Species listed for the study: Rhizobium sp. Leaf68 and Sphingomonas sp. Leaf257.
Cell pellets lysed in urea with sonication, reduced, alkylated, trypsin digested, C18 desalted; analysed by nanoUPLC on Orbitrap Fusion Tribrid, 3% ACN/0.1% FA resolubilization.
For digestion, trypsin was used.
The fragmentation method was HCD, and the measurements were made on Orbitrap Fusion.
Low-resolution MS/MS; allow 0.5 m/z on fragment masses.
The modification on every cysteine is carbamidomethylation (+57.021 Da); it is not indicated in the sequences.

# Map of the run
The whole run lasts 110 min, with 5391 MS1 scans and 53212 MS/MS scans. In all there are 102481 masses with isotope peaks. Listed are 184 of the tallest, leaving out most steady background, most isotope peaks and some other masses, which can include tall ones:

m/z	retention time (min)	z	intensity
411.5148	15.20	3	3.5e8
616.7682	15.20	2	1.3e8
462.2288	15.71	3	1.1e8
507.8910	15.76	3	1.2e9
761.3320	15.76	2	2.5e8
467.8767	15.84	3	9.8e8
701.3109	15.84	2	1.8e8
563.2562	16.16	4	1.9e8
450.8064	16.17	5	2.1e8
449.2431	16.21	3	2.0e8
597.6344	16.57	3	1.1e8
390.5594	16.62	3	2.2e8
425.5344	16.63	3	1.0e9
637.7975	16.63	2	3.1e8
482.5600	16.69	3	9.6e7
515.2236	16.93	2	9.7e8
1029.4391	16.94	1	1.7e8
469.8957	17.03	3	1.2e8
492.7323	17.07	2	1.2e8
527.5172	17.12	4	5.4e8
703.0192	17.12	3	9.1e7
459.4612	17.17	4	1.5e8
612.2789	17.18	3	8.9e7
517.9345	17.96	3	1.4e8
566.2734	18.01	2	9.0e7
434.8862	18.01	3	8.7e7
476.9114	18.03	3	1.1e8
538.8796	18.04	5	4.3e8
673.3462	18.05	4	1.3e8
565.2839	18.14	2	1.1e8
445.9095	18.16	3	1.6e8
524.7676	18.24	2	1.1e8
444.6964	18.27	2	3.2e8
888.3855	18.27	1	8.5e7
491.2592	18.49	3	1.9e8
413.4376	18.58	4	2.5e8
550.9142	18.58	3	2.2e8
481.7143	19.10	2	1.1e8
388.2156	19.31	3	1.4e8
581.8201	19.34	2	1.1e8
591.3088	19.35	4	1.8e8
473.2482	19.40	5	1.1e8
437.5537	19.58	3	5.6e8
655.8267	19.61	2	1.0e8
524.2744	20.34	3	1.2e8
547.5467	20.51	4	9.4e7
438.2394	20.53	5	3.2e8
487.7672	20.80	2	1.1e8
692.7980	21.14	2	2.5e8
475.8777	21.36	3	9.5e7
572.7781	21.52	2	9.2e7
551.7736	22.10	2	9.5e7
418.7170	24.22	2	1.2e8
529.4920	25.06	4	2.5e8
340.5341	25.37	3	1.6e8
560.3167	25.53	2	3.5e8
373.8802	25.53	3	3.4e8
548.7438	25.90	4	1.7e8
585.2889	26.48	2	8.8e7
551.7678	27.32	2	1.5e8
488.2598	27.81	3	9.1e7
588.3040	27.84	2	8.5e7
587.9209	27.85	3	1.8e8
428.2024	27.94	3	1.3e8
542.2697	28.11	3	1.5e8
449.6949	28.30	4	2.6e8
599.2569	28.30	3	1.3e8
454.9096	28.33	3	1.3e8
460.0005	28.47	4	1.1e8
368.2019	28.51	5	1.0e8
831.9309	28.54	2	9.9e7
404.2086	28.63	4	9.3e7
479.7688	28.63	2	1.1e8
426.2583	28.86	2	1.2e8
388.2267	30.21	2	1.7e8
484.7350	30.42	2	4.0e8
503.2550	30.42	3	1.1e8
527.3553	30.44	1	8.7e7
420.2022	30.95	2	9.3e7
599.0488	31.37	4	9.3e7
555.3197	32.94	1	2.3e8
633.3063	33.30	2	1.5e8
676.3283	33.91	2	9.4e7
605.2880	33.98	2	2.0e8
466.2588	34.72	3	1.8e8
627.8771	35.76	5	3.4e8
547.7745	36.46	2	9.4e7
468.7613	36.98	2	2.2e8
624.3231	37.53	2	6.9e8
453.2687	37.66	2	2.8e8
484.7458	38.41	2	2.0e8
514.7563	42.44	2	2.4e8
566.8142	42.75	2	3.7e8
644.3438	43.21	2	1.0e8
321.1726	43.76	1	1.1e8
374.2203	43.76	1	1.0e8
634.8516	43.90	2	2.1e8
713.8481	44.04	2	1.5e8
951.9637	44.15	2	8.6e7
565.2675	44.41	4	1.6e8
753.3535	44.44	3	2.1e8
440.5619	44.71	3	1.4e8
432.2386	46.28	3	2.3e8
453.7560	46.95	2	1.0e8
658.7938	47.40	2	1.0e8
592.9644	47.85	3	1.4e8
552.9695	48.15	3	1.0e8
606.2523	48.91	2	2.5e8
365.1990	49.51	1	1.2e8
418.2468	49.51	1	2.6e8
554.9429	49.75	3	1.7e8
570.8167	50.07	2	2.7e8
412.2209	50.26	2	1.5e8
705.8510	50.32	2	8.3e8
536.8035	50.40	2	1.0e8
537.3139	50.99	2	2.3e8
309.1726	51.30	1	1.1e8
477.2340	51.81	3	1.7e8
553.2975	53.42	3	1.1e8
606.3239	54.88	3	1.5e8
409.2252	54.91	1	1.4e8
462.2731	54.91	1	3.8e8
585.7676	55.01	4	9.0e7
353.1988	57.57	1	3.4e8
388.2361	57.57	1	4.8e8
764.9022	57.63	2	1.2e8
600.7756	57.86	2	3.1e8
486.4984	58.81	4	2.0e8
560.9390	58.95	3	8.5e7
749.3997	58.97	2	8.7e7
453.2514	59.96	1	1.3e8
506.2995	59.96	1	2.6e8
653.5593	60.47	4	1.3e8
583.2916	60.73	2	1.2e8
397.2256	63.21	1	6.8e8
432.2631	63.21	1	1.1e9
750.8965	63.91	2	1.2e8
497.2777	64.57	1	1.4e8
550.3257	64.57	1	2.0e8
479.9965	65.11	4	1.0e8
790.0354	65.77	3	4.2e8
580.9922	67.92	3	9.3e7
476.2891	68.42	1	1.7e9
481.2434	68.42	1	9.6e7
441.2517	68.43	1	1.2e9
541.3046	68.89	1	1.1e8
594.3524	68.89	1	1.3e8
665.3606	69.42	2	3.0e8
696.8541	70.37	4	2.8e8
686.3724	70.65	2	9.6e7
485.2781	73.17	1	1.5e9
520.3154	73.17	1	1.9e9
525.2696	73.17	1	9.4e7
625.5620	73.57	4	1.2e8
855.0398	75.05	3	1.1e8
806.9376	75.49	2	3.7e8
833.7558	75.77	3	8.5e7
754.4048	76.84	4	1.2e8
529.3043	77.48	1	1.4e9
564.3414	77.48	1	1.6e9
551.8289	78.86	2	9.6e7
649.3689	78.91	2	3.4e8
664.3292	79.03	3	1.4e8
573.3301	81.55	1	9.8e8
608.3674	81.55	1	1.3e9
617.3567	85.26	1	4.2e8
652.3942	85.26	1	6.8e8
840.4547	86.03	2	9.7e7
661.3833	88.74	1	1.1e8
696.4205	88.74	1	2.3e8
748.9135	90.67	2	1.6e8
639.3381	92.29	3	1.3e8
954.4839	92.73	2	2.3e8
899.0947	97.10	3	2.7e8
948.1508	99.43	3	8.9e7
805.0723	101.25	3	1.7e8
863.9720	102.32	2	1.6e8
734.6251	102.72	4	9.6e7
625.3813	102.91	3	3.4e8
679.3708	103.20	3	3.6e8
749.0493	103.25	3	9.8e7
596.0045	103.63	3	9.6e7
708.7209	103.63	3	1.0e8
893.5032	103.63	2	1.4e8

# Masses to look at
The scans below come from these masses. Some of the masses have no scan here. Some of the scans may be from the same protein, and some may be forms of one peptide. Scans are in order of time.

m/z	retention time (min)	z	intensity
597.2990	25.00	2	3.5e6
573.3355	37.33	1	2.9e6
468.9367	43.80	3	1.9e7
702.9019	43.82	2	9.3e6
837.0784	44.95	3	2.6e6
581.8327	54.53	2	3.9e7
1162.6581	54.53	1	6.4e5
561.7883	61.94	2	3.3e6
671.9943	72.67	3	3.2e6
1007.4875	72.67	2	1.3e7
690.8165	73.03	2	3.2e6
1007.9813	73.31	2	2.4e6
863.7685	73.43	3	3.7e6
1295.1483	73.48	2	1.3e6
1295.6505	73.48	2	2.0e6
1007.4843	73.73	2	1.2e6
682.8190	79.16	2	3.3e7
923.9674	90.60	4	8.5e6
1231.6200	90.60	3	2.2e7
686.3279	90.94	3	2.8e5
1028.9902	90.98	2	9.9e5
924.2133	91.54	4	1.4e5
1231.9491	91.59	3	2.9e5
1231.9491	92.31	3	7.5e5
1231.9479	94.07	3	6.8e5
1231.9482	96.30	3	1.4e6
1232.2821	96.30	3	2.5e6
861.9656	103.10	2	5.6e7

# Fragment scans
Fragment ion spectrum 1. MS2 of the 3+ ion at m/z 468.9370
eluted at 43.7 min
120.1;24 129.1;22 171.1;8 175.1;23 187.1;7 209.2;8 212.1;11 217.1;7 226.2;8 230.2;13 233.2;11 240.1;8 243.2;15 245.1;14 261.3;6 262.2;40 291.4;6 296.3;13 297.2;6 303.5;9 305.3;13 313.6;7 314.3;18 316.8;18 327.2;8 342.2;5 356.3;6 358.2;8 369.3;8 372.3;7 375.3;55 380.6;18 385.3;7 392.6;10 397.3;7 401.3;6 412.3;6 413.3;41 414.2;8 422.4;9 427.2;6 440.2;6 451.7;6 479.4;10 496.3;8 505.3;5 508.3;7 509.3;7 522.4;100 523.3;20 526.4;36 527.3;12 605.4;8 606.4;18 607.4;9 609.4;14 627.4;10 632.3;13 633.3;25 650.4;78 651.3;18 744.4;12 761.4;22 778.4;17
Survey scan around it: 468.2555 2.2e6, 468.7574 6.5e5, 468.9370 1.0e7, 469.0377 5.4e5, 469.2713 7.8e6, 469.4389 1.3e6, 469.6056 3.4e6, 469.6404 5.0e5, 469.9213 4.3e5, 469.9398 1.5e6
Best candidate: NKAVLTQQFISR - secure
From: TonB-dependent receptor (NS258_10910, A0A147J7Z4, Sphingomonas sanguinis)
Interpreted peaks: imm F = 120.1; y1 = 175.1; b2-NH3 = 226.2; b2 = 243.2; y2-NH3 = 245.1; y2 = 262.2; b6-H2O++ = 305.3; b3 or b6++ = 314.3; y3-NH3 = 358.2; b7-H2O++ = 369.3; y3 = 375.3; a4 = 385.3; b4 = 413.3; b4 isotope = 414.2; y7++ = 440.2; y4-NH3 = 505.3; b5-H2O = 508.3; b5-NH3 = 509.3; y4 = 522.4; y4 isotope = 523.3; b5 = 526.4; b5 isotope = 527.3; b6-H2O = 609.4; b6 = 627.4; y5-H2O = 632.3; y5-NH3 = 633.3; y5 = 650.4; y5 isotope = 651.3; y6-NH3 = 761.4; y6 = 778.4

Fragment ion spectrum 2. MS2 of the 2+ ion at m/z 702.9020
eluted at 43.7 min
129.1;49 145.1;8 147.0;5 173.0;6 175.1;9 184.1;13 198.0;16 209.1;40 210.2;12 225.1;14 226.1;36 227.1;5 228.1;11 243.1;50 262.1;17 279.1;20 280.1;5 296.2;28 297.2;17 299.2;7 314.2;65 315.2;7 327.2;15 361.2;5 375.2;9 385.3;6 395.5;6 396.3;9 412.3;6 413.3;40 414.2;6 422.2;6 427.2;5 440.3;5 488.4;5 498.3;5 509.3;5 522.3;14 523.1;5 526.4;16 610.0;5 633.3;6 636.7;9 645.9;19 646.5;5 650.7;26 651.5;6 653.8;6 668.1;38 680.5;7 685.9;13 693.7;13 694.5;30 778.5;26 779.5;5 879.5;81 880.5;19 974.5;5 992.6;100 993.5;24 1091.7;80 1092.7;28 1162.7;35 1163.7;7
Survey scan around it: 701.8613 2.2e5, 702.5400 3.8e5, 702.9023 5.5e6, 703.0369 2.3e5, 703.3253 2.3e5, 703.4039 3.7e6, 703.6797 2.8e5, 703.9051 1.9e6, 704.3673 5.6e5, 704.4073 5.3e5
The same neutral mass as scan 1, at another charge and at about the same time. Shared peaks include scan 1's b4, b5, y1, y2, y3, y4, y6 and y7++.
Best candidate: NKAVLTQQFISR - secure
From: TonB-dependent receptor (NS258_10910, A0A147J7Z4, Sphingomonas sanguinis)
Interpreted peaks: y1 = 175.1; b2-H2O = 225.1; b2-NH3 = 226.1; b2 = 243.1; y2 = 262.1; b3-H2O = 296.2; b3 = 314.2; y3 = 375.2; a4 = 385.3; b4-NH3 = 396.3; b4 = 413.3; b4 isotope = 414.2; y7++ = 440.3; a5 = 498.3; b5-NH3 = 509.3; y4 = 522.3; y4 isotope = 523.1; b5 = 526.4; y5-NH3 = 633.3; y11++ = 645.9; y6 = 778.5; y6 isotope = 779.5; y7 = 879.5; y7 isotope = 880.5; y8-H2O = 974.5; y8 = 992.6; y8 isotope = 993.5; y9 = 1091.7; y9 isotope = 1092.7; y10 = 1162.7; y10 isotope = 1163.7

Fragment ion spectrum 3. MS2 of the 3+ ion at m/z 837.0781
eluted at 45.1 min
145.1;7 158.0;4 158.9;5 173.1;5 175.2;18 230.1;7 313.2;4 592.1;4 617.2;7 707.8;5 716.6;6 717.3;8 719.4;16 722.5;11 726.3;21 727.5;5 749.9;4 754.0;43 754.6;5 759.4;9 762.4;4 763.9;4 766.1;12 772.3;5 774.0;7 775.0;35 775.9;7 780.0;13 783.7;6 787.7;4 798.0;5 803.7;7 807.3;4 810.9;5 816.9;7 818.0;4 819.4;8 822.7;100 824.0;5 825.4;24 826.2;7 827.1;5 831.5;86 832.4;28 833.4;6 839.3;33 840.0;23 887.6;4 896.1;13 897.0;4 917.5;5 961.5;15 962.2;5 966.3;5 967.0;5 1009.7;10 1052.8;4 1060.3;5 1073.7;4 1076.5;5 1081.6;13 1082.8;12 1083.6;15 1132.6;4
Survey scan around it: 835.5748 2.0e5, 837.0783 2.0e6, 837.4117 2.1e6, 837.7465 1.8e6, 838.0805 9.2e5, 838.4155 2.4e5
Best candidate: TAGTGSSNRFPNSRDELPYNVAR - secure
From: TonB-dependent receptor (NS258_10910, A0A147J7Z4, Sphingomonas sanguinis)
Interpreted peaks: a2 = 145.1; y1 = 175.2; b3 = 230.1; b4-H2O = 313.2; y12++ or b14++ = 717.3; y6 = 719.4; b20+++ = 722.5; y13++ or b15-H2O++ = 766.1; b15++ = 775.0; y21+++ = 780.0; y14++ or b16++ = 839.3; b17++ = 896.1; y15++ = 917.5; y8 = 961.5; b21++ = 1132.6

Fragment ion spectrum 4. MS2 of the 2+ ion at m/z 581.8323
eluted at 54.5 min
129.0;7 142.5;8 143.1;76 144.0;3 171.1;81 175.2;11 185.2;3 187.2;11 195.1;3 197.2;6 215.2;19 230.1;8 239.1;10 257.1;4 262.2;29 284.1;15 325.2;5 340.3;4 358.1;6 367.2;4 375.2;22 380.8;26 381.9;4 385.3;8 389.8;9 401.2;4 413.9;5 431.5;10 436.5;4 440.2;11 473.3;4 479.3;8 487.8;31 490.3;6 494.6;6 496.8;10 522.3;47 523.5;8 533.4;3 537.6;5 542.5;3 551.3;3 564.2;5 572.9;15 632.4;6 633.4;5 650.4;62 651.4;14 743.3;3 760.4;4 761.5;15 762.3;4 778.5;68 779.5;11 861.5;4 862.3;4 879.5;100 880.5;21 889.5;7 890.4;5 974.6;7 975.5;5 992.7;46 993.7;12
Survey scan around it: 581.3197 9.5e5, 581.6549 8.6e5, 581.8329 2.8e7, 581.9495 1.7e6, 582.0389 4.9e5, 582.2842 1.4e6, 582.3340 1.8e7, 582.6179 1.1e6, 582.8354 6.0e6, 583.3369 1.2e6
Relative to scan 1, the neutral mass is about 242.14 Da lighter. Shared peaks include that scan's y1, y2, y3, y4, y5, y6 and y7++. Shifted by that mass: scan 1's b4 to 171.1 (b2 here), b5 to 284.1 (b3 here), b6 to 385.3 (b4 here).
Best candidate: AVLTQQFISR - secure
From: TonB-dependent receptor (NS258_10910, A0A147J7Z4, Sphingomonas sanguinis)
Interpreted peaks: a2 = 143.1; b2 = 171.1; y1 = 175.2; y2 = 262.2; b3 = 284.1; b4-H2O = 367.2; y3 = 375.2; y6-H2O++ = 380.8; b4 = 385.3; y6++ = 389.8; y7++ = 440.2; y8-H2O++ = 487.8; y8++ = 496.8; y4 = 522.3; y4 isotope = 523.5; precursor-H2O++ = 572.9; y5-H2O = 632.4; y5 = 650.4; y5 isotope = 651.4; y6-NH3 = 761.5; y6-NH3 isotope = 762.3; y6 = 778.5; y6 isotope = 779.5; y7-H2O = 861.5; y7 = 879.5; y7 isotope = 880.5; y8-H2O = 974.6; y8 = 992.7; y8 isotope = 993.7

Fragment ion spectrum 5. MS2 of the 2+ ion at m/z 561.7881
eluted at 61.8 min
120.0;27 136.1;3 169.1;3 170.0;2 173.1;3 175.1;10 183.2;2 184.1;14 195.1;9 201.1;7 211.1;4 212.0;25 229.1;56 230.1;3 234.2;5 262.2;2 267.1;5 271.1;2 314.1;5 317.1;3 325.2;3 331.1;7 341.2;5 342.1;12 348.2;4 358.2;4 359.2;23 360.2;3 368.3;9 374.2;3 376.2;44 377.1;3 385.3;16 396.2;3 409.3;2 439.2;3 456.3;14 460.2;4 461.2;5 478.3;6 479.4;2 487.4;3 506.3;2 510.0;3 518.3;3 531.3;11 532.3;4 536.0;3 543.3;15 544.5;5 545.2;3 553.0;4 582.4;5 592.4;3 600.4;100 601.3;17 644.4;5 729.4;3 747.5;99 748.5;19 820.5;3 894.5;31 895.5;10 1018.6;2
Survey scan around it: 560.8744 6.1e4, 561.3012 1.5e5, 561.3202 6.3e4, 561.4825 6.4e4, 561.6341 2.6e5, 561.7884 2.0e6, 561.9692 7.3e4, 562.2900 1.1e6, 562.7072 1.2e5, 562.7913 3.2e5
Best candidate: NNFFGSAPLR - secure
From: TonB-dependent receptor (NS258_10910, A0A147J7Z4, Sphingomonas sanguinis)
Interpreted peaks: imm F = 120.0; y1 = 175.1; a2 = 201.1; b2-H2O = 211.1; b2-NH3 = 212.0; b2 = 229.1; y2-NH3 = 271.1; a3 = 348.2; b3-H2O = 358.2; b3-NH3 = 359.2; b3-NH3 isotope = 360.2; y3-NH3 = 368.3; b3 = 376.2; b3 isotope = 377.1; y3 = 385.3; y4 = 456.3; b4-NH3 = 506.3; y5 = 543.3; y5 isotope = 544.5; y6-H2O = 582.4; y6 = 600.4; y6 isotope = 601.3; y7-H2O = 729.4; y7 = 747.5; y7 isotope = 748.5; y8 = 894.5; y8 isotope = 895.5

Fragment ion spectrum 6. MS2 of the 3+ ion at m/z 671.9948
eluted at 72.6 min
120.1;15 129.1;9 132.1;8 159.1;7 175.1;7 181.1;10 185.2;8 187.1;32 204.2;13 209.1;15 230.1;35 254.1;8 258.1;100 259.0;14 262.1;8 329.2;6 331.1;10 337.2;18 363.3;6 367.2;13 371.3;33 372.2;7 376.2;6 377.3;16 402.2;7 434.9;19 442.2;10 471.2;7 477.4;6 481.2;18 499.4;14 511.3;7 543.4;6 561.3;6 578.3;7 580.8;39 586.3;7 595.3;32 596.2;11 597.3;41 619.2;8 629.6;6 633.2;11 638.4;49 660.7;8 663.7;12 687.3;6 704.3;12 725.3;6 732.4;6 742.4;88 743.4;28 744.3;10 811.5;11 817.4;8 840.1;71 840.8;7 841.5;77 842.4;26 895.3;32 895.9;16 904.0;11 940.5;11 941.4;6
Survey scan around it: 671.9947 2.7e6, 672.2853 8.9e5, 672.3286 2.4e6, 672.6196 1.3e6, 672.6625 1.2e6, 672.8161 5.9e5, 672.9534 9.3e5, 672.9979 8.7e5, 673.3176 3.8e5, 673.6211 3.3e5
Best candidate: AWIAGSSATNDVVFNNYGK - secure
From: TonB-dependent receptor (NS258_10910, A0A147J7Z4, Sphingomonas sanguinis)
Interpreted peaks: imm F = 120.1; y1-H2O = 129.1; imm W = 159.1; y2-NH3 = 187.1; y2 = 204.2; a2 = 230.1; b2 = 258.1; y3 = 367.2; b3 = 371.3; b3 isotope = 372.2; b4 = 442.2; y4 = 481.2; b5 = 499.4; b6 = 586.3; y5 = 595.3; y5 isotope = 596.2; y6-NH3 = 725.3; y6 = 742.4; y6 isotope = 743.4; y7 = 841.5; y7 isotope = 842.4; y8 = 940.5; y8 isotope = 941.4

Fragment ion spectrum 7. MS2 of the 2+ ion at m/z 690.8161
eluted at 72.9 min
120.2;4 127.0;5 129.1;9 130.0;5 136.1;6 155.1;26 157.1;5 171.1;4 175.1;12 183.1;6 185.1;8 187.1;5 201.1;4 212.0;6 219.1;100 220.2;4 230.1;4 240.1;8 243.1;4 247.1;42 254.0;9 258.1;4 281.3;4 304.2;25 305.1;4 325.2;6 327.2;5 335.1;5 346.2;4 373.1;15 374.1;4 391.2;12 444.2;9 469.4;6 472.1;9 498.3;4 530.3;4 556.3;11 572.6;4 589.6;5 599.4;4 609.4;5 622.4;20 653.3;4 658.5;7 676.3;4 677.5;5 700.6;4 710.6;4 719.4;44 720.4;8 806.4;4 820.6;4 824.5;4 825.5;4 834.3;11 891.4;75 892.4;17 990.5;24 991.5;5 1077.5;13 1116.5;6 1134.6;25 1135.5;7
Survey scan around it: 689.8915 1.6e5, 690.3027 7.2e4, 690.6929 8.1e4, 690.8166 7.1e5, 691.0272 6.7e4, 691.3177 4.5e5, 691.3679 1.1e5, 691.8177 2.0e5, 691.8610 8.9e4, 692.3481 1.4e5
Best candidate: M[Oxidation]VGSVGDYSFFR - secure
From: TonB-dependent receptor (NS258_10910, A0A147J7Z4, Sphingomonas sanguinis)
Interpreted peaks: imm Y = 136.1; y1-H2O = 157.1; y1 = 175.1; a2 = 219.1; b2 = 247.1; b3 = 304.2; b4-H2O = 373.1; b4-H2O isotope = 374.1; b4 = 391.2; y3 = 469.4; b5-H2O = 472.1; y4 = 556.3; y5 = 719.4; y5 isotope = 720.4; y6 = 834.3; y7 = 891.4; y7 isotope = 892.4; y8 = 990.5; y8 isotope = 991.5; y9 = 1077.5; y10-H2O = 1116.5; y10 = 1134.6; y10 isotope = 1135.5

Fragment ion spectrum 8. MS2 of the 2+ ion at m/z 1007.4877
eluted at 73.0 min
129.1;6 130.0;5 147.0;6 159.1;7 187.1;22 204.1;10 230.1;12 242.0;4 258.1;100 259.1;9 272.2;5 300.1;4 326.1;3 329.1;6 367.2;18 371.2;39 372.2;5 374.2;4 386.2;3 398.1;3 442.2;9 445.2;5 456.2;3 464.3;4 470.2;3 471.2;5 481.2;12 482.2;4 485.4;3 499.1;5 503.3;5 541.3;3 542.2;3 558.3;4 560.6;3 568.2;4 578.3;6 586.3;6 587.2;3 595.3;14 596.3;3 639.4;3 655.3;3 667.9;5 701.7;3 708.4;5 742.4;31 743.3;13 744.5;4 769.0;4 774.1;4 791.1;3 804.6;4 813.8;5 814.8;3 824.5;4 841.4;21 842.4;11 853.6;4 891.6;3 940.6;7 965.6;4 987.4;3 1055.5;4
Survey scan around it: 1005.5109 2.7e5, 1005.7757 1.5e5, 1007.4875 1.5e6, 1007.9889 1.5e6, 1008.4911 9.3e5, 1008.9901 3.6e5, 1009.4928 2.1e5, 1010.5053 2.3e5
The same neutral mass as scan 6, at another charge and at about the same time. Recurring here: that scan's b4, b6, y2, y3, y5, y6, y7 and y8.
Best candidate: AWIAGSSATNDVVFNNYGK - secure
From: TonB-dependent receptor (NS258_10910, A0A147J7Z4, Sphingomonas sanguinis)
Interpreted peaks: y1-H2O = 129.1; y1 = 147.0; imm W = 159.1; y2-NH3 = 187.1; y2 = 204.1; a2 = 230.1; b2 = 258.1; y3 = 367.2; b3 = 371.2; b3 isotope = 372.2; b4 = 442.2; y4-NH3 = 464.3; a5 = 471.2; y4 or b5-H2O = 481.2; a6 = 558.3; b6-H2O = 568.2; y5-NH3 = 578.3; b6 = 586.3; y5 = 595.3; y5 isotope = 596.3; b7-H2O = 655.3; y6 = 742.4; y6 isotope = 743.3; y7 = 841.4; y7 isotope = 842.4; y8 = 940.6; y9 = 1055.5

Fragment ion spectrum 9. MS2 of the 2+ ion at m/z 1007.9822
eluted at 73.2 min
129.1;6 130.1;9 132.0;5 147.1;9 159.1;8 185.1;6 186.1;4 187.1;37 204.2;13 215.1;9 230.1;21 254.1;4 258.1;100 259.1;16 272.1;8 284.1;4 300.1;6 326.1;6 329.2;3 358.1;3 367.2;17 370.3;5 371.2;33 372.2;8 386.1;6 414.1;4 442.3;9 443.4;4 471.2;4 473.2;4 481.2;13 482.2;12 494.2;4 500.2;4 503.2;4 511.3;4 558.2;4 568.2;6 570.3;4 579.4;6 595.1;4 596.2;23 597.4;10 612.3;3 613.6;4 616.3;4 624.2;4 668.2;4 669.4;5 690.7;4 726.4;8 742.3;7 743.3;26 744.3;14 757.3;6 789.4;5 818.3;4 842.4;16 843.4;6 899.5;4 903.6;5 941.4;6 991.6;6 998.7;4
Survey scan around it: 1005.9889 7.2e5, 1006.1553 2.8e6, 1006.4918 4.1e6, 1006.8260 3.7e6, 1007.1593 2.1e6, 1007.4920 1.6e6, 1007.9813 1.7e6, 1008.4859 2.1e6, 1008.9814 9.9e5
Compared with scan 6, this peptide measures about 0.99 Da heavier. The peaks in common include scan 6's b2, b3, b4, y2 and y3.
Best candidate: AWIAGSSATNDVVFNN[Deamidated]YGK - uncertain or AWIAGSSATNDVVFN[Deamidated]NYGK - uncertain
From: TonB-dependent receptor (NS258_10910, A0A147J7Z4, Sphingomonas sanguinis)
Interpreted peaks for the leading candidate: y1-H2O = 129.1; y1-NH3 = 130.1; y1 = 147.1; imm W = 159.1; y2-NH3 = 187.1; y2 = 204.2; a2 = 230.1; b2 = 258.1; y3 = 367.2; b3 = 371.2; b3 isotope = 372.2; a4 = 414.1; b4 = 442.3; a5 = 471.2; b5-H2O = 481.2; y4 = 482.2; a6 = 558.2; y5 = 596.2; y5 isotope = 597.4; b8-H2O or y6-NH3 = 726.4; y6 = 743.3; b8 = 744.3; y7 = 842.4; y7 isotope = 843.4

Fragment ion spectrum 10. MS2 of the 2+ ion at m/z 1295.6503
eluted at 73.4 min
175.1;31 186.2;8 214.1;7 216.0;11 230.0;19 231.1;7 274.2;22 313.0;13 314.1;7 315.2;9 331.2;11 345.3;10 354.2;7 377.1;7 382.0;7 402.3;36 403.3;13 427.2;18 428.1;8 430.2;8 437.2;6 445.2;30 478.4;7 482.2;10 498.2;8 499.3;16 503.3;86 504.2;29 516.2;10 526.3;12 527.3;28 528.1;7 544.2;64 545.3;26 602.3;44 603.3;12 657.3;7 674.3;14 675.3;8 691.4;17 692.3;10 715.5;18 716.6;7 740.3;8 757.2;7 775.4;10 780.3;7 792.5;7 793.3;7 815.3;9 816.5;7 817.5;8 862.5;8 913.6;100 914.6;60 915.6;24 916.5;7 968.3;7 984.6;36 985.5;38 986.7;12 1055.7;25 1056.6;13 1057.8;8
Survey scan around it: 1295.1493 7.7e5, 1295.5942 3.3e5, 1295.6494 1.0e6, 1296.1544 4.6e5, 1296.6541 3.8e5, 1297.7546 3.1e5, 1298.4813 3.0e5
Best candidate: NDTNVFTSTGGTGPNAAAPTLVTGAVR selected as M+1 - secure
From: TonB-dependent receptor (NS258_10910, A0A147J7Z4, Sphingomonas sanguinis)
Interpreted peaks: y1 = 175.1; b2 = 230.0; y2 = 274.2; b3-H2O = 313.0; b3 = 331.2; y3 = 345.3; y4 = 402.3; y4 isotope = 403.3; b4-H2O = 427.2; b4 = 445.2; y5 = 503.3; y5 isotope = 504.2; a5 = 516.2; b5-H2O = 526.3; b5-NH3 = 527.3; b5-NH3 isotope = 528.1; b5 = 544.2; b5 isotope = 545.3; y6 = 602.3; y6 isotope = 603.3; b6-NH3 = 674.3; b6-NH3 isotope = 675.3; b6 = 691.4; b6 isotope = 692.3; y7 = 715.5; y7 isotope = 716.6; b7-NH3 = 775.4; b7 = 792.5; y8 = 816.5; b8-NH3 = 862.5; y9 = 913.6; y9 isotope = 914.6; y10 = 984.6; y11 = 1055.7; y11 isotope = 1056.6

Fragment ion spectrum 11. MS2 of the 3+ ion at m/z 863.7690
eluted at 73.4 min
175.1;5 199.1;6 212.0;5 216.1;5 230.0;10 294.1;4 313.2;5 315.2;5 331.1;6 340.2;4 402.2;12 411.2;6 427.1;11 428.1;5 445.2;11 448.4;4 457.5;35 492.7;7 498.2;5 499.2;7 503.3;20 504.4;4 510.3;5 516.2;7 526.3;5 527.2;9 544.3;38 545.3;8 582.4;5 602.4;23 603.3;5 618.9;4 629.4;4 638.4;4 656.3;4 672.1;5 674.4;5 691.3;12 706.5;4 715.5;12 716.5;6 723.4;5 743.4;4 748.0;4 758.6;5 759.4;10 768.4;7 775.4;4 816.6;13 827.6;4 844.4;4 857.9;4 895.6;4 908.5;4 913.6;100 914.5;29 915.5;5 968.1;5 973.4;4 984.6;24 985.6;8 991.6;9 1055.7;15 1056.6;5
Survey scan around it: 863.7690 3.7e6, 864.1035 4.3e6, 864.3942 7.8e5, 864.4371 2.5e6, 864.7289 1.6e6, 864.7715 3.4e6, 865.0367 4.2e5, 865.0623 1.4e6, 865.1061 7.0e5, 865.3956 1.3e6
Best candidate: NDTNVFTSTGGTGPNAAAPTLVTGAVR - secure
From: TonB-dependent receptor (NS258_10910, A0A147J7Z4, Sphingomonas sanguinis)
Interpreted peaks: y1 = 175.1; b2 = 230.0; b3-H2O = 313.2; b3 = 331.1; y4 = 402.2; b4-H2O = 427.1; b4 = 445.2; y9++ = 457.5; y5 = 503.3; y5 isotope = 504.4; b5-H2O = 526.3; b5-NH3 = 527.2; b5 = 544.3; b5 isotope = 545.3; y6 = 602.4; y6 isotope = 603.3; b6 = 691.3; y7 = 715.5; y7 isotope = 716.5; b7-NH3 = 775.4; y8 = 816.6; y9-H2O = 895.6; y9 = 913.6; y9 isotope = 914.5; y10 = 984.6; y11 = 1055.7; y11 isotope = 1056.6

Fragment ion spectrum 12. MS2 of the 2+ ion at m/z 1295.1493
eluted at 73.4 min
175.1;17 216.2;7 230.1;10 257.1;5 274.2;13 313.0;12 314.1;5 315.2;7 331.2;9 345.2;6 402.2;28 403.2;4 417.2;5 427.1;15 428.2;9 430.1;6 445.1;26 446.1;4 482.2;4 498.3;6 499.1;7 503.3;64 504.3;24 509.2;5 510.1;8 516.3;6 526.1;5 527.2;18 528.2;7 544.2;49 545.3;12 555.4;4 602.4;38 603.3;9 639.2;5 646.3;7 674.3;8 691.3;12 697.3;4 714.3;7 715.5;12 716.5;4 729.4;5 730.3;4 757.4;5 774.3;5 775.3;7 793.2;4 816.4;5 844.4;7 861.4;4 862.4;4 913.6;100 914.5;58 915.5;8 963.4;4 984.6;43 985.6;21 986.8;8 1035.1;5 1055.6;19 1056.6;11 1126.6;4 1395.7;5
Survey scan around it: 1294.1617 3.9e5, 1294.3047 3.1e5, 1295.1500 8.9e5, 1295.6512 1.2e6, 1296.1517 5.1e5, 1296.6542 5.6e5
Same neutral mass as scan 11, at another charge and at about the same time. The peaks in common include scan 11's y4, y5, y6, y7, y8, y9, y10 and y11.
Best candidate: NDTNVFTSTGGTGPNAAAPTLVTGAVR - secure
From: TonB-dependent receptor (NS258_10910, A0A147J7Z4, Sphingomonas sanguinis)
Interpreted peaks: y1 = 175.1; b2 = 230.1; y2-NH3 = 257.1; y2 = 274.2; b3-H2O = 313.0; b3 = 331.2; y3 = 345.2; y4 = 402.2; y4 isotope = 403.2; a4 = 417.2; b4-H2O = 427.1; b4 = 445.1; b4 isotope = 446.1; y5 = 503.3; y5 isotope = 504.3; a5 = 516.3; b5-H2O = 526.1; b5-NH3 = 527.2; b5-NH3 isotope = 528.2; b5 = 544.2; b5 isotope = 545.3; y6 = 602.4; y6 isotope = 603.3; b6-NH3 = 674.3; b6 = 691.3; y7-H2O = 697.3; y7 = 715.5; y7 isotope = 716.5; b7-H2O = 774.3; b7-NH3 = 775.3; y8 = 816.4; b8-H2O = 861.4; y9 = 913.6; y9 isotope = 914.5; b9-NH3 = 963.4; y10 = 984.6; y10 isotope = 985.6; y11 = 1055.6; y11 isotope = 1056.6; y12 = 1126.6

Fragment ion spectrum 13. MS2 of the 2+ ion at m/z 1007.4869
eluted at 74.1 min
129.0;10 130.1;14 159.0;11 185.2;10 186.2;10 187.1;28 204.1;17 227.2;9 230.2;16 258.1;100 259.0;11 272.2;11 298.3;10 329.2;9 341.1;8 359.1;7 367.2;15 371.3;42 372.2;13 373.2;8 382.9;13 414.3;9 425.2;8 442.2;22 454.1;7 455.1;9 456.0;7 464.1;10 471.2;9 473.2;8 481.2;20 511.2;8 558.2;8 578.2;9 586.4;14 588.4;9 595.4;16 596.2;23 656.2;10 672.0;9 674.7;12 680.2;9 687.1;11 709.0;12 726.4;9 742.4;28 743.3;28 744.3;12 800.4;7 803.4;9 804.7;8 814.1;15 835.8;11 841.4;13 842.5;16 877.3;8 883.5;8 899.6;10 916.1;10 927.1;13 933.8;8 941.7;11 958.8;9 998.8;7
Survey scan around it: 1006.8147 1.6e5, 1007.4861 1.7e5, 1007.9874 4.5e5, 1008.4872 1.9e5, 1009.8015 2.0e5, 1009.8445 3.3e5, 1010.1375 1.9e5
The same precursor as scan 8. Recurring here: scan 8's b3, b4, b6, y2, y3, y5, y6 and y7.
Best candidate: AWIAGSSATNDVVFNNYGK - secure
From: TonB-dependent receptor (NS258_10910, A0A147J7Z4, Sphingomonas sanguinis)
Interpreted peaks: y1-NH3 = 130.1; imm W = 159.0; y2-NH3 = 187.1; y2 = 204.1; a2 = 230.2; b2 = 258.1; y3 = 367.2; b3 = 371.3; b3 isotope = 372.2; a4 = 414.3; b4-NH3 = 425.2; b4 = 442.2; y4 or b5-H2O = 481.2; a6 = 558.2; y5-NH3 = 578.2; b6 = 586.4; y5 = 595.4; b8-H2O = 726.4; y6 = 742.4; y7 = 841.4

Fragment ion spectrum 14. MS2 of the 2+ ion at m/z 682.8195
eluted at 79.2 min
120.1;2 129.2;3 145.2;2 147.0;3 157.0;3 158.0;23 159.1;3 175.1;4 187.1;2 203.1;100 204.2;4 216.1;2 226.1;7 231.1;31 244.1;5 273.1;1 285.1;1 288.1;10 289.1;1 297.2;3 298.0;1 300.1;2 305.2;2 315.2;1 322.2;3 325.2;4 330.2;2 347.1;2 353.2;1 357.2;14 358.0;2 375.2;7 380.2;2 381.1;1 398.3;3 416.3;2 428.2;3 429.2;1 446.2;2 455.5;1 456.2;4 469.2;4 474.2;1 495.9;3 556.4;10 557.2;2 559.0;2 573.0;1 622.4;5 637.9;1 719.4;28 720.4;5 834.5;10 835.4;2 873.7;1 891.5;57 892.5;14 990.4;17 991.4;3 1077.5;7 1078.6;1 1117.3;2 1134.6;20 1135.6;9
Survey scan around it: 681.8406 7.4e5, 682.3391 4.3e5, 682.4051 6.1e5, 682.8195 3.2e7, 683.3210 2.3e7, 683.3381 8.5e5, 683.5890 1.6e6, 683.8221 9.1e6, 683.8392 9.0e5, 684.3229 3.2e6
Compared with scan 7, this peptide measures about 15.99 Da lighter. The peaks in common include that scan's y3, y4, y5, y6, y7, y8, y9 and y10. Moved by the same mass: that scan's b2 to 231.1, b3 to 288.1, b4 to 375.2.
Best candidate: MVGSVGDYSFFR - secure
From: TonB-dependent receptor (NS258_10910, A0A147J7Z4, Sphingomonas sanguinis)
Interpreted peaks: imm F = 120.1; y1-H2O = 157.0; y1-NH3 = 158.0; y1 = 175.1; a2 = 203.1; b2 = 231.1; b3 = 288.1; y2 = 322.2; b4-H2O = 357.2; b4 = 375.2; b5-H2O = 456.2; y3 = 469.2; y8++ = 495.9; y4 = 556.4; y4 isotope = 557.2; y5 = 719.4; y5 isotope = 720.4; y6 = 834.5; y6 isotope = 835.4; y7 = 891.5; y7 isotope = 892.5; y8 = 990.4; y8 isotope = 991.4; y9 = 1077.5; y9 isotope = 1078.6; y10 = 1134.6; y10 isotope = 1135.6

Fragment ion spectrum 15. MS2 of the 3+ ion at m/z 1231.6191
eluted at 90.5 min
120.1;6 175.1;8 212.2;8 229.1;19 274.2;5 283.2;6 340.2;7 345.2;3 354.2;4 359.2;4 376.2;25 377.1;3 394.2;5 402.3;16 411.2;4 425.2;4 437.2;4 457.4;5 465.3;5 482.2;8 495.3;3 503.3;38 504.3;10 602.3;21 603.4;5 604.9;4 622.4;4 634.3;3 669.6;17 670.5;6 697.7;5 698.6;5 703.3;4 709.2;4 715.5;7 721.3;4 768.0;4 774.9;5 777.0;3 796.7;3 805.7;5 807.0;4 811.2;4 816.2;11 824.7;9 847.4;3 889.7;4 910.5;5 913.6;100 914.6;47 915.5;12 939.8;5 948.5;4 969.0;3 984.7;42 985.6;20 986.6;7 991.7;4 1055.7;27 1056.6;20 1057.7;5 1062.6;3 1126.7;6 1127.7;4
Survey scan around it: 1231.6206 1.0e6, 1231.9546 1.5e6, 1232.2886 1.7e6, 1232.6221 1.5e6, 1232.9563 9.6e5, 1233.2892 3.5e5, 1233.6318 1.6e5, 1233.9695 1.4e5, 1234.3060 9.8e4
Compared with scan 11, the neutral mass is about 1103.55 Da heavier. Shared peaks include that scan's y4, y5, y6, y7, y9, y9++, y10 and y11.
Best candidate: NNFFGSAPLRNDTNVFTSTGGTGPNAAAPTLVTGAVR - secure
From: TonB-dependent receptor (NS258_10910, A0A147J7Z4, Sphingomonas sanguinis)
Interpreted peaks: imm F = 120.1; y1 = 175.1; b2-NH3 = 212.2; b2 = 229.1; y2 = 274.2; y3 = 345.2; b3-NH3 = 359.2; b3 = 376.2; b3 isotope = 377.1; y4 = 402.3; y9++ = 457.4; y5 = 503.3; y5 isotope = 504.3; y6 = 602.3; y6 isotope = 603.4; y14++ = 669.6; y7 = 715.5; b7-NH3 = 721.3; b14++ = 774.9; y17++ = 777.0; y18++ = 805.7; b15++ = 824.7; y9 = 913.6; y9 isotope = 914.6; b9 = 948.5; y10 = 984.7; y10 isotope = 985.6; y11 = 1055.7; y11 isotope = 1056.6; y12 = 1126.7; y12 isotope = 1127.7

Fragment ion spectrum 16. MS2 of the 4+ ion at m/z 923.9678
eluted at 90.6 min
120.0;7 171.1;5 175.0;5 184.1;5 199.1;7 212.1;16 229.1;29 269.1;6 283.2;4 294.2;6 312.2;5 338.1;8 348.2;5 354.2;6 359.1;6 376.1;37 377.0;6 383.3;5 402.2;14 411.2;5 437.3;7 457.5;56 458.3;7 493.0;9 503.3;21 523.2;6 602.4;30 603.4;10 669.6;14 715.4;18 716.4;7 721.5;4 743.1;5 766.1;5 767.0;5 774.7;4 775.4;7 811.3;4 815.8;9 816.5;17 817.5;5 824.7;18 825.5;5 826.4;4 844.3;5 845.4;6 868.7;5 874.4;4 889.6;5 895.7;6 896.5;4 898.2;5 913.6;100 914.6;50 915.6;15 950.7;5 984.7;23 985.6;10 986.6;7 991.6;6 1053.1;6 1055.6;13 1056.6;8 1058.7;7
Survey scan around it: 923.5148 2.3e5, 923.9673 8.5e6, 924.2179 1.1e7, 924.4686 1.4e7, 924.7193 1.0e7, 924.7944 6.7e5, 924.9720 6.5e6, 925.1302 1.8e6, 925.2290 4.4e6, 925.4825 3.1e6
Same neutral mass as scan 15, at another charge and at about the same time. The peaks in common include that scan's y5, y6, y7, y9, y9++, y10, y11 and y14++.
Best candidate: NNFFGSAPLRNDTNVFTSTGGTGPNAAAPTLVTGAVR - secure
From: TonB-dependent receptor (NS258_10910, A0A147J7Z4, Sphingomonas sanguinis)
Interpreted peaks: imm F = 120.0; b2-NH3 = 212.1; b2 = 229.1; a3 = 348.2; b3-NH3 = 359.1; b3 = 376.1; b3 isotope = 377.0; y4 = 402.2; y9++ = 457.5; y10++ = 493.0; y5 = 503.3; b4 = 523.2; y6 = 602.4; y6 isotope = 603.4; y14++ = 669.6; y7 = 715.4; y7 isotope = 716.4; y8 = 816.5; b15++ = 824.7; y9 = 913.6; y9 isotope = 914.6; y10 = 984.7; y10 isotope = 985.6; y11 = 1055.6; y11 isotope = 1056.6

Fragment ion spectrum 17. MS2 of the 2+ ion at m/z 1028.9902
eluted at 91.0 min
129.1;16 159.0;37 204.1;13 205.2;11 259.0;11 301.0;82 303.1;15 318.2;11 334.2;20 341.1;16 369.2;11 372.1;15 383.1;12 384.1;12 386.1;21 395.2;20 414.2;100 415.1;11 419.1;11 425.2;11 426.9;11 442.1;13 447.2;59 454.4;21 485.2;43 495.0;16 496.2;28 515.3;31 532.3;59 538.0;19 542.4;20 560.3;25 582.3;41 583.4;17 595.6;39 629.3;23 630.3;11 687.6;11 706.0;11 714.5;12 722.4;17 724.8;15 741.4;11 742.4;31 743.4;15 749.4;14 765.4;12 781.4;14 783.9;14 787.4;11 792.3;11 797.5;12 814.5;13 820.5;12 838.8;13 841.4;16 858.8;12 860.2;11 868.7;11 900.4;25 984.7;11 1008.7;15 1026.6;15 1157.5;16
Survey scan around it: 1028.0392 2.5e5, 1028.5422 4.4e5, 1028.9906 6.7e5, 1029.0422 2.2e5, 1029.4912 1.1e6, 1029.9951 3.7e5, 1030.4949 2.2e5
Against scan 6, this peptide measures about 43.00 Da heavier. The peaks in common include scan 6's y2, y5, y6 and y7. Moved by the same mass: that scan's b2 to 301.0, b3 to 414.2, b4 to 485.2, b5 to 542.4, b6 to 629.3.
Best candidate: [Carbamyl]-AWIAGSSATNDVVFNNYGK - probable
From: TonB-dependent receptor (NS258_10910, A0A147J7Z4, Sphingomonas sanguinis)
Interpreted peaks: y1-H2O = 129.1; imm W = 159.0; y2 = 204.1; b2 = 301.0; a3 = 386.1; b3 = 414.2; b3 isotope = 415.1; b4 = 485.2; b5 = 542.4; y5 = 595.6; b6 = 629.3; b6 isotope = 630.3; y6 = 742.4; y6 isotope = 743.4; b8 = 787.4; y7 = 841.4

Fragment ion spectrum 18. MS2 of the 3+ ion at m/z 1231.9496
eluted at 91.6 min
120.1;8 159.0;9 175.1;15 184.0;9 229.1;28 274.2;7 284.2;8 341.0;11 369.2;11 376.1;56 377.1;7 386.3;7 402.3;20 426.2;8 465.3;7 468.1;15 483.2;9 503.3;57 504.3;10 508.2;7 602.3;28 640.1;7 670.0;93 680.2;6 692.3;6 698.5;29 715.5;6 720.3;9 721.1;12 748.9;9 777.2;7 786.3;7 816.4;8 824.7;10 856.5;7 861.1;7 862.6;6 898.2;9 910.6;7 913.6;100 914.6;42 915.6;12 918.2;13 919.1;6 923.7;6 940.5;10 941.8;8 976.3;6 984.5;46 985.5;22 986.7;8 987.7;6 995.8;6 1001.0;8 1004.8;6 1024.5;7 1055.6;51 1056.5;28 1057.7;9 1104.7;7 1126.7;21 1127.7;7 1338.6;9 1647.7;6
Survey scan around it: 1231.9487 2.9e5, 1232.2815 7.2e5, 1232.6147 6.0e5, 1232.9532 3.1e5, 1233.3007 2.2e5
Against scan 16, the neutral mass is about 0.98 Da heavier. Recurring here: scan 16's y5, y6, y7, y8, y9, y10, y11 and y14++.
Best candidate: NNFFGSAPLRNDTNVFTSTGGTGPN[Deamidated]AAAPTLVTGAVR - probable
From: TonB-dependent receptor (NS258_10910, A0A147J7Z4, Sphingomonas sanguinis)
Interpreted peaks: imm F = 120.1; y1 = 175.1; b2 = 229.1; y2 = 274.2; b3 = 376.1; b3 isotope = 377.1; y4 = 402.3; y5 = 503.3; y5 isotope = 504.3; y6 = 602.3; y14++ = 670.0; y15++ or y7-NH3 = 698.5; y7 = 715.5; b7-H2O = 720.3; y16++ = 748.9; y8 = 816.4; b15++ = 824.7; y19++ = 856.5; b16++ = 898.2; y9 = 913.6; y9 isotope = 914.6; y10 = 984.5; y10 isotope = 985.5; y22++ = 1024.5; y11 = 1055.6; y11 isotope = 1056.5; b10 = 1104.7; y12 = 1126.7; y12 isotope = 1127.7; y14 = 1338.6; b15 = 1647.7

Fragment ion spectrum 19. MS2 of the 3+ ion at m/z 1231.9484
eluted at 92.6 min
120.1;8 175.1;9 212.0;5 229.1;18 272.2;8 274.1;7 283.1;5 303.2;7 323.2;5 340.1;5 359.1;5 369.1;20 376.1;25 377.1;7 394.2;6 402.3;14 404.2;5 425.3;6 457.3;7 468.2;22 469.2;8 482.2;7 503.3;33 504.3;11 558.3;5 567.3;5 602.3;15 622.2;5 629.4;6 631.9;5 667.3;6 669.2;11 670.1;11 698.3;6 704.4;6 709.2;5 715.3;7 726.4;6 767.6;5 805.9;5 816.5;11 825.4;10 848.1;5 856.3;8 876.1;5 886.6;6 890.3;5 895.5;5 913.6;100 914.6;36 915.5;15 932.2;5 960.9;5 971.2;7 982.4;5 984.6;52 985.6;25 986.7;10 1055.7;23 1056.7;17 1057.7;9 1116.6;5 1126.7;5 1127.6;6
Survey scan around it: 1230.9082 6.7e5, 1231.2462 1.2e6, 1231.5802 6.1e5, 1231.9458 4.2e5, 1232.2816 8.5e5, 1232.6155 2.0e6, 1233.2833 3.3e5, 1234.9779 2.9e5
Best candidate: NNFFGSAPLRNDTNVFTSTGGTGPN[Deamidated]AAAPTLVTGAVR - uncertain or NNFFGSAPLRNDTN[Deamidated]VFTSTGGTGPNAAAPTLVTGAVR - outside chance or NNFFGSAPLRN[Deamidated]DTNVFTSTGGTGPNAAAPTLVTGAVR - outside chance
From: TonB-dependent receptor (NS258_10910, A0A147J7Z4, Sphingomonas sanguinis)
Interpreted peaks for the leading candidate: imm F = 120.1; y1 = 175.1; b2-NH3 = 212.0; b2 = 229.1; y2 = 274.1; b3 = 376.1; b3 isotope = 377.1; y4 = 402.3; y9++ = 457.3; y5 = 503.3; y5 isotope = 504.3; y6 = 602.3; b6 = 667.3; y18++ = 805.9; y8 = 816.5; y9-H2O = 895.5; y9 = 913.6; y9 isotope = 914.6; y10 = 984.6; y10 isotope = 985.6; y11 = 1055.7; y11 isotope = 1056.7; y12 = 1126.7

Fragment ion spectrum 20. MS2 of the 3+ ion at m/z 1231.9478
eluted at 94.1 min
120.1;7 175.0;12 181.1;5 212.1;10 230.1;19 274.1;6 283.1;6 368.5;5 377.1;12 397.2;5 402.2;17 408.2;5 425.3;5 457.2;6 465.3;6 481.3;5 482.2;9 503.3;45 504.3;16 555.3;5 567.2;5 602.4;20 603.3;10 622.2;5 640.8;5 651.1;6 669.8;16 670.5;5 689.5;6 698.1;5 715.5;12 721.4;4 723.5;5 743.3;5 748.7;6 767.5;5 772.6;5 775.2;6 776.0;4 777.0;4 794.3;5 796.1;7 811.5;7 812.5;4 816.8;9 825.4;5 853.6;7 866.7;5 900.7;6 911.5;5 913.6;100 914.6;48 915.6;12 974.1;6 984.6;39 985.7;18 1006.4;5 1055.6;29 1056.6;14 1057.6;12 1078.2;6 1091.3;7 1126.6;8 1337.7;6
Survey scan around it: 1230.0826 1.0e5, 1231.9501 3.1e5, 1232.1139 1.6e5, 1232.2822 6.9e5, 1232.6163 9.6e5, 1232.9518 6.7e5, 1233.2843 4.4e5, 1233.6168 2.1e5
The same precursor as scan 18, but 3 min later. A modification may sit on another residue here, which would move the fragments between the two sites. Recurring here: scan 18's y5, y6, y7, y9, y10, y11, y12 and y14++.
Best candidate: NN[Deamidated]FFGSAPLRNDTNVFTSTGGTGPNAAAPTLVTGAVR - uncertain or N[Deamidated]NFFGSAPLRNDTNVFTSTGGTGPNAAAPTLVTGAVR - uncertain
From: TonB-dependent receptor (NS258_10910, A0A147J7Z4, Sphingomonas sanguinis)
Interpreted peaks for the leading candidate: imm F = 120.1; y1 = 175.0; b2-H2O = 212.1; b2 = 230.1; y2 = 274.1; b3 = 377.1; y4 = 402.2; y5 = 503.3; y5 isotope = 504.3; y6 = 602.4; y6 isotope = 603.3; y14++ = 669.8; y7 = 715.5; b7-H2O = 721.4; y17++ = 777.0; y9 = 913.6; y9 isotope = 914.6; y10 = 984.6; y10 isotope = 985.7; y11 = 1055.6; y11 isotope = 1056.6; y12 = 1126.6; y14 = 1337.7

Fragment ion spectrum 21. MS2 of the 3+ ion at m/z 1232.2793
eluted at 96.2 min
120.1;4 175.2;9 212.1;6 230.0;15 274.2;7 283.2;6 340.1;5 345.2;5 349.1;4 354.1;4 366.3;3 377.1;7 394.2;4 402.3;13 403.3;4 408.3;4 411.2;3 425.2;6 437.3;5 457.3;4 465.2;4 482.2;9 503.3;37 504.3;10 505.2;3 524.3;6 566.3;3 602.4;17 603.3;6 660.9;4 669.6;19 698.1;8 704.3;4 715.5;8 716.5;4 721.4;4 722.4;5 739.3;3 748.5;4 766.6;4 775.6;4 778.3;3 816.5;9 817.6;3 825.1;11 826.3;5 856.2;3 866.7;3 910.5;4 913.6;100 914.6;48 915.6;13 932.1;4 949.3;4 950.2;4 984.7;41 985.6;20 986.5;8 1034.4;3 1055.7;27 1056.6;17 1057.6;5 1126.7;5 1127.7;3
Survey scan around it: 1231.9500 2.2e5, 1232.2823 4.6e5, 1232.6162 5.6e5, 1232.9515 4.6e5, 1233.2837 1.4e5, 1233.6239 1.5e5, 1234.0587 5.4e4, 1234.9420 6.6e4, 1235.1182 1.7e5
Best candidate: N[Deamidated]NFFGSAPLRNDTNVFTSTGGTGPNAAAPTLVTGAVR selected as M+1 - uncertain or NN[Deamidated]FFGSAPLRNDTNVFTSTGGTGPNAAAPTLVTGAVR selected as M+1 - uncertain
From: TonB-dependent receptor (NS258_10910, A0A147J7Z4, Sphingomonas sanguinis)
Interpreted peaks for the leading candidate: imm F = 120.1; y1 = 175.2; b2-H2O = 212.1; b2 = 230.0; y2 = 274.2; y3 = 345.2; b3 = 377.1; y4 = 402.3; y4 isotope = 403.3; y9++ = 457.3; y5 = 503.3; y5 isotope = 504.3; b4 = 524.3; y6 = 602.4; y6 isotope = 603.3; y14++ = 669.6; y7 = 715.5; y7 isotope = 716.5; b7-NH3 = 722.4; b7 = 739.3; y16++ = 748.5; y8 = 816.5; y8 isotope = 817.6; b15++ = 825.1; y19++ = 856.2; y9 = 913.6; y9 isotope = 914.6; y21++ = 950.2; y10 = 984.7; y10 isotope = 985.6; y11 = 1055.7; y11 isotope = 1056.6; y12 = 1126.7; y12 isotope = 1127.7

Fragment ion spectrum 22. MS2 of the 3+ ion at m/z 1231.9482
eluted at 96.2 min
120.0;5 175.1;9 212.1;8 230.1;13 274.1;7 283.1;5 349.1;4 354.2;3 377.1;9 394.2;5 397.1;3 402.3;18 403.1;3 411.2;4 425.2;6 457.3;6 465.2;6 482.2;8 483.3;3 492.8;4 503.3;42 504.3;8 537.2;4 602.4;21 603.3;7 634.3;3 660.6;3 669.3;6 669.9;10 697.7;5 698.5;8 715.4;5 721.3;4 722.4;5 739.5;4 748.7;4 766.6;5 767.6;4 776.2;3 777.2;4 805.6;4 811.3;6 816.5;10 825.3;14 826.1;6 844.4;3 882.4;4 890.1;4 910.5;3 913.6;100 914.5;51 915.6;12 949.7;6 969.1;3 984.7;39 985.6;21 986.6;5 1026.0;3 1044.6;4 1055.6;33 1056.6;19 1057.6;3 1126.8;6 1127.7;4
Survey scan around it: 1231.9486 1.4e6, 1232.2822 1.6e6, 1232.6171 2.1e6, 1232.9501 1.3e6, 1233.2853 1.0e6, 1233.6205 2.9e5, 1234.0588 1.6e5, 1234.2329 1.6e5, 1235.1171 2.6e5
Same precursor as scan 18, but 5 min later. A modification may sit on another residue here, which would move the fragments between the two sites. Shared peaks include that scan's y5, y6, y7, y8, y9, y10, y11 and y12.
Best candidate: N[Deamidated]NFFGSAPLRNDTNVFTSTGGTGPNAAAPTLVTGAVR - uncertain or NN[Deamidated]FFGSAPLRNDTNVFTSTGGTGPNAAAPTLVTGAVR - uncertain
From: TonB-dependent receptor (NS258_10910, A0A147J7Z4, Sphingomonas sanguinis)
Interpreted peaks for the leading candidate: imm F = 120.0; y1 = 175.1; b2-H2O = 212.1; b2 = 230.1; y2 = 274.1; b3 = 377.1; y4 = 402.3; y4 isotope = 403.1; y9++ = 457.3; y10++ = 492.8; y5 = 503.3; y5 isotope = 504.3; y6 = 602.4; y6 isotope = 603.3; y7 = 715.4; b7-H2O = 721.3; b7-NH3 = 722.4; y18++ = 805.6; y8 = 816.5; b15++ = 825.3; y9 = 913.6; y9 isotope = 914.5; y10 = 984.7; y10 isotope = 985.6; y11 = 1055.6; y11 isotope = 1056.6; y12 = 1126.8; y12 isotope = 1127.7

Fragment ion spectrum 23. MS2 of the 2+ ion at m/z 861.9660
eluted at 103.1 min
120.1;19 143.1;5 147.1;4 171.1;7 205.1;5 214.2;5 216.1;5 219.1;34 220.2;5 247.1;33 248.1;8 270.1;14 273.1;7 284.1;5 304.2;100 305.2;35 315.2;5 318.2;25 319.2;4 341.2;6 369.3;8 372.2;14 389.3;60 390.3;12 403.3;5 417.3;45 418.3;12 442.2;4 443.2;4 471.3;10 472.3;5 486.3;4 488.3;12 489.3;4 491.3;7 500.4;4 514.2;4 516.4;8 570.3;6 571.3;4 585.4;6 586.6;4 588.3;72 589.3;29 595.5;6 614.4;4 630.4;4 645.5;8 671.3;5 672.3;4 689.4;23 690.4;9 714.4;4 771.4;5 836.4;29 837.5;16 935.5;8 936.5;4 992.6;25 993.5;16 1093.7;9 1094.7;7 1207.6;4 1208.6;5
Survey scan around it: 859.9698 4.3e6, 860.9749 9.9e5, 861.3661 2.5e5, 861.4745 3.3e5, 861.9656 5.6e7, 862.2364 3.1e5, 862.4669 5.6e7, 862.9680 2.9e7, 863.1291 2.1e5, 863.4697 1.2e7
Best candidate: VFGLVNTGVFTPWGTK - secure
From: TonB-dependent receptor (NS258_10910, A0A147J7Z4, Sphingomonas sanguinis)
Interpreted peaks: imm F = 120.1; y1 = 147.1; a2 = 219.1; b2 = 247.1; b3 = 304.2; y3 = 305.2; a4 = 389.3; b4 = 417.3; b4 isotope = 418.3; a5 = 488.3; y4 = 491.3; b5 = 516.4; y5-H2O = 570.3; y5 = 588.3; y5 isotope = 589.3; b6 = 630.4; y6-H2O = 671.3; y6 = 689.4; y6 isotope = 690.4; b7-NH3 = 714.4; b8-NH3 = 771.4; y7 = 836.4; y7 isotope = 837.5; y8 = 935.5; y8 isotope = 936.5; y9 = 992.6; y9 isotope = 993.5; y10 = 1093.7; y10 isotope = 1094.7; y11 = 1207.6

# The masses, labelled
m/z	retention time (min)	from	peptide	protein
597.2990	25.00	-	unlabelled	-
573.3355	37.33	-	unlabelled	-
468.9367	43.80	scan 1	NKAVLTQQFISR	TonB-dependent receptor (A0A147J7Z4)
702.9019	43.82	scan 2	NKAVLTQQFISR	TonB-dependent receptor (A0A147J7Z4)
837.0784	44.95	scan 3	TAGTGSSNRFPNSRDELPYNVAR	TonB-dependent receptor (A0A147J7Z4)
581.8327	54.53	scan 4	AVLTQQFISR	TonB-dependent receptor (A0A147J7Z4)
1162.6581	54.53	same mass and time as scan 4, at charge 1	AVLTQQFISR	TonB-dependent receptor (A0A147J7Z4)
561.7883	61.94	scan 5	NNFFGSAPLR	TonB-dependent receptor (A0A147J7Z4)
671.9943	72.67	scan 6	AWIAGSSATNDVVFNNYGK	TonB-dependent receptor (A0A147J7Z4)
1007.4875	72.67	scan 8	AWIAGSSATNDVVFNNYGK	TonB-dependent receptor (A0A147J7Z4)
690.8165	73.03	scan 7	M[Oxidation]VGSVGDYSFFR	TonB-dependent receptor (A0A147J7Z4)
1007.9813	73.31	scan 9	AWIAGSSATNDVVFNN[Deamidated]YGK (site uncertain)	TonB-dependent receptor (A0A147J7Z4)
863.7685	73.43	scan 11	NDTNVFTSTGGTGPNAAAPTLVTGAVR	TonB-dependent receptor (A0A147J7Z4)
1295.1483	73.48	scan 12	NDTNVFTSTGGTGPNAAAPTLVTGAVR	TonB-dependent receptor (A0A147J7Z4)
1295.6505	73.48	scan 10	NDTNVFTSTGGTGPNAAAPTLVTGAVR selected as M+1	TonB-dependent receptor (A0A147J7Z4)
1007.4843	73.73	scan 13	AWIAGSSATNDVVFNNYGK	TonB-dependent receptor (A0A147J7Z4)
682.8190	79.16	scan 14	MVGSVGDYSFFR	TonB-dependent receptor (A0A147J7Z4)
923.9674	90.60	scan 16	NNFFGSAPLRNDTNVFTSTGGTGPNAAAPTLVTGAVR	TonB-dependent receptor (A0A147J7Z4)
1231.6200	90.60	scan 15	NNFFGSAPLRNDTNVFTSTGGTGPNAAAPTLVTGAVR	TonB-dependent receptor (A0A147J7Z4)
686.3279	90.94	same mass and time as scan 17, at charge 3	[Carbamyl]-AWIAGSSATNDVVFNNYGK	TonB-dependent receptor (A0A147J7Z4)
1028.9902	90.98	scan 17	[Carbamyl]-AWIAGSSATNDVVFNNYGK	TonB-dependent receptor (A0A147J7Z4)
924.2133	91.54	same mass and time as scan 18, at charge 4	NNFFGSAPLRNDTNVFTSTGGTGPN[Deamidated]AAAPTLVTGAVR	TonB-dependent receptor (A0A147J7Z4)
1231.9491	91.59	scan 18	NNFFGSAPLRNDTNVFTSTGGTGPN[Deamidated]AAAPTLVTGAVR	TonB-dependent receptor (A0A147J7Z4)
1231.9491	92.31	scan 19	NNFFGSAPLRNDTNVFTSTGGTGPN[Deamidated]AAAPTLVTGAVR (site uncertain)	TonB-dependent receptor (A0A147J7Z4)
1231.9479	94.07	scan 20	NN[Deamidated]FFGSAPLRNDTNVFTSTGGTGPNAAAPTLVTGAVR (site uncertain)	TonB-dependent receptor (A0A147J7Z4)
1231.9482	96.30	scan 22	N[Deamidated]NFFGSAPLRNDTNVFTSTGGTGPNAAAPTLVTGAVR (site uncertain)	TonB-dependent receptor (A0A147J7Z4)
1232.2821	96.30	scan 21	N[Deamidated]NFFGSAPLRNDTNVFTSTGGTGPNAAAPTLVTGAVR selected as M+1 (uncertain)	TonB-dependent receptor (A0A147J7Z4)
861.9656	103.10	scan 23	VFGLVNTGVFTPWGTK	TonB-dependent receptor (A0A147J7Z4)

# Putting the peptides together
- Scans 1, 2, 3, 4, 5, 6, 7, 8, 9, 10, 11, 12, 13, 14, 15, 16, 17, 18, 19, 20, 21, 22 and 23: 9 peptides of TonB-dependent receptor (NS258_10910, A0A147J7Z4, Sphingomonas sanguinis). These scans cover residues 54-65, 174-220 and 252-311 of its 918 residues.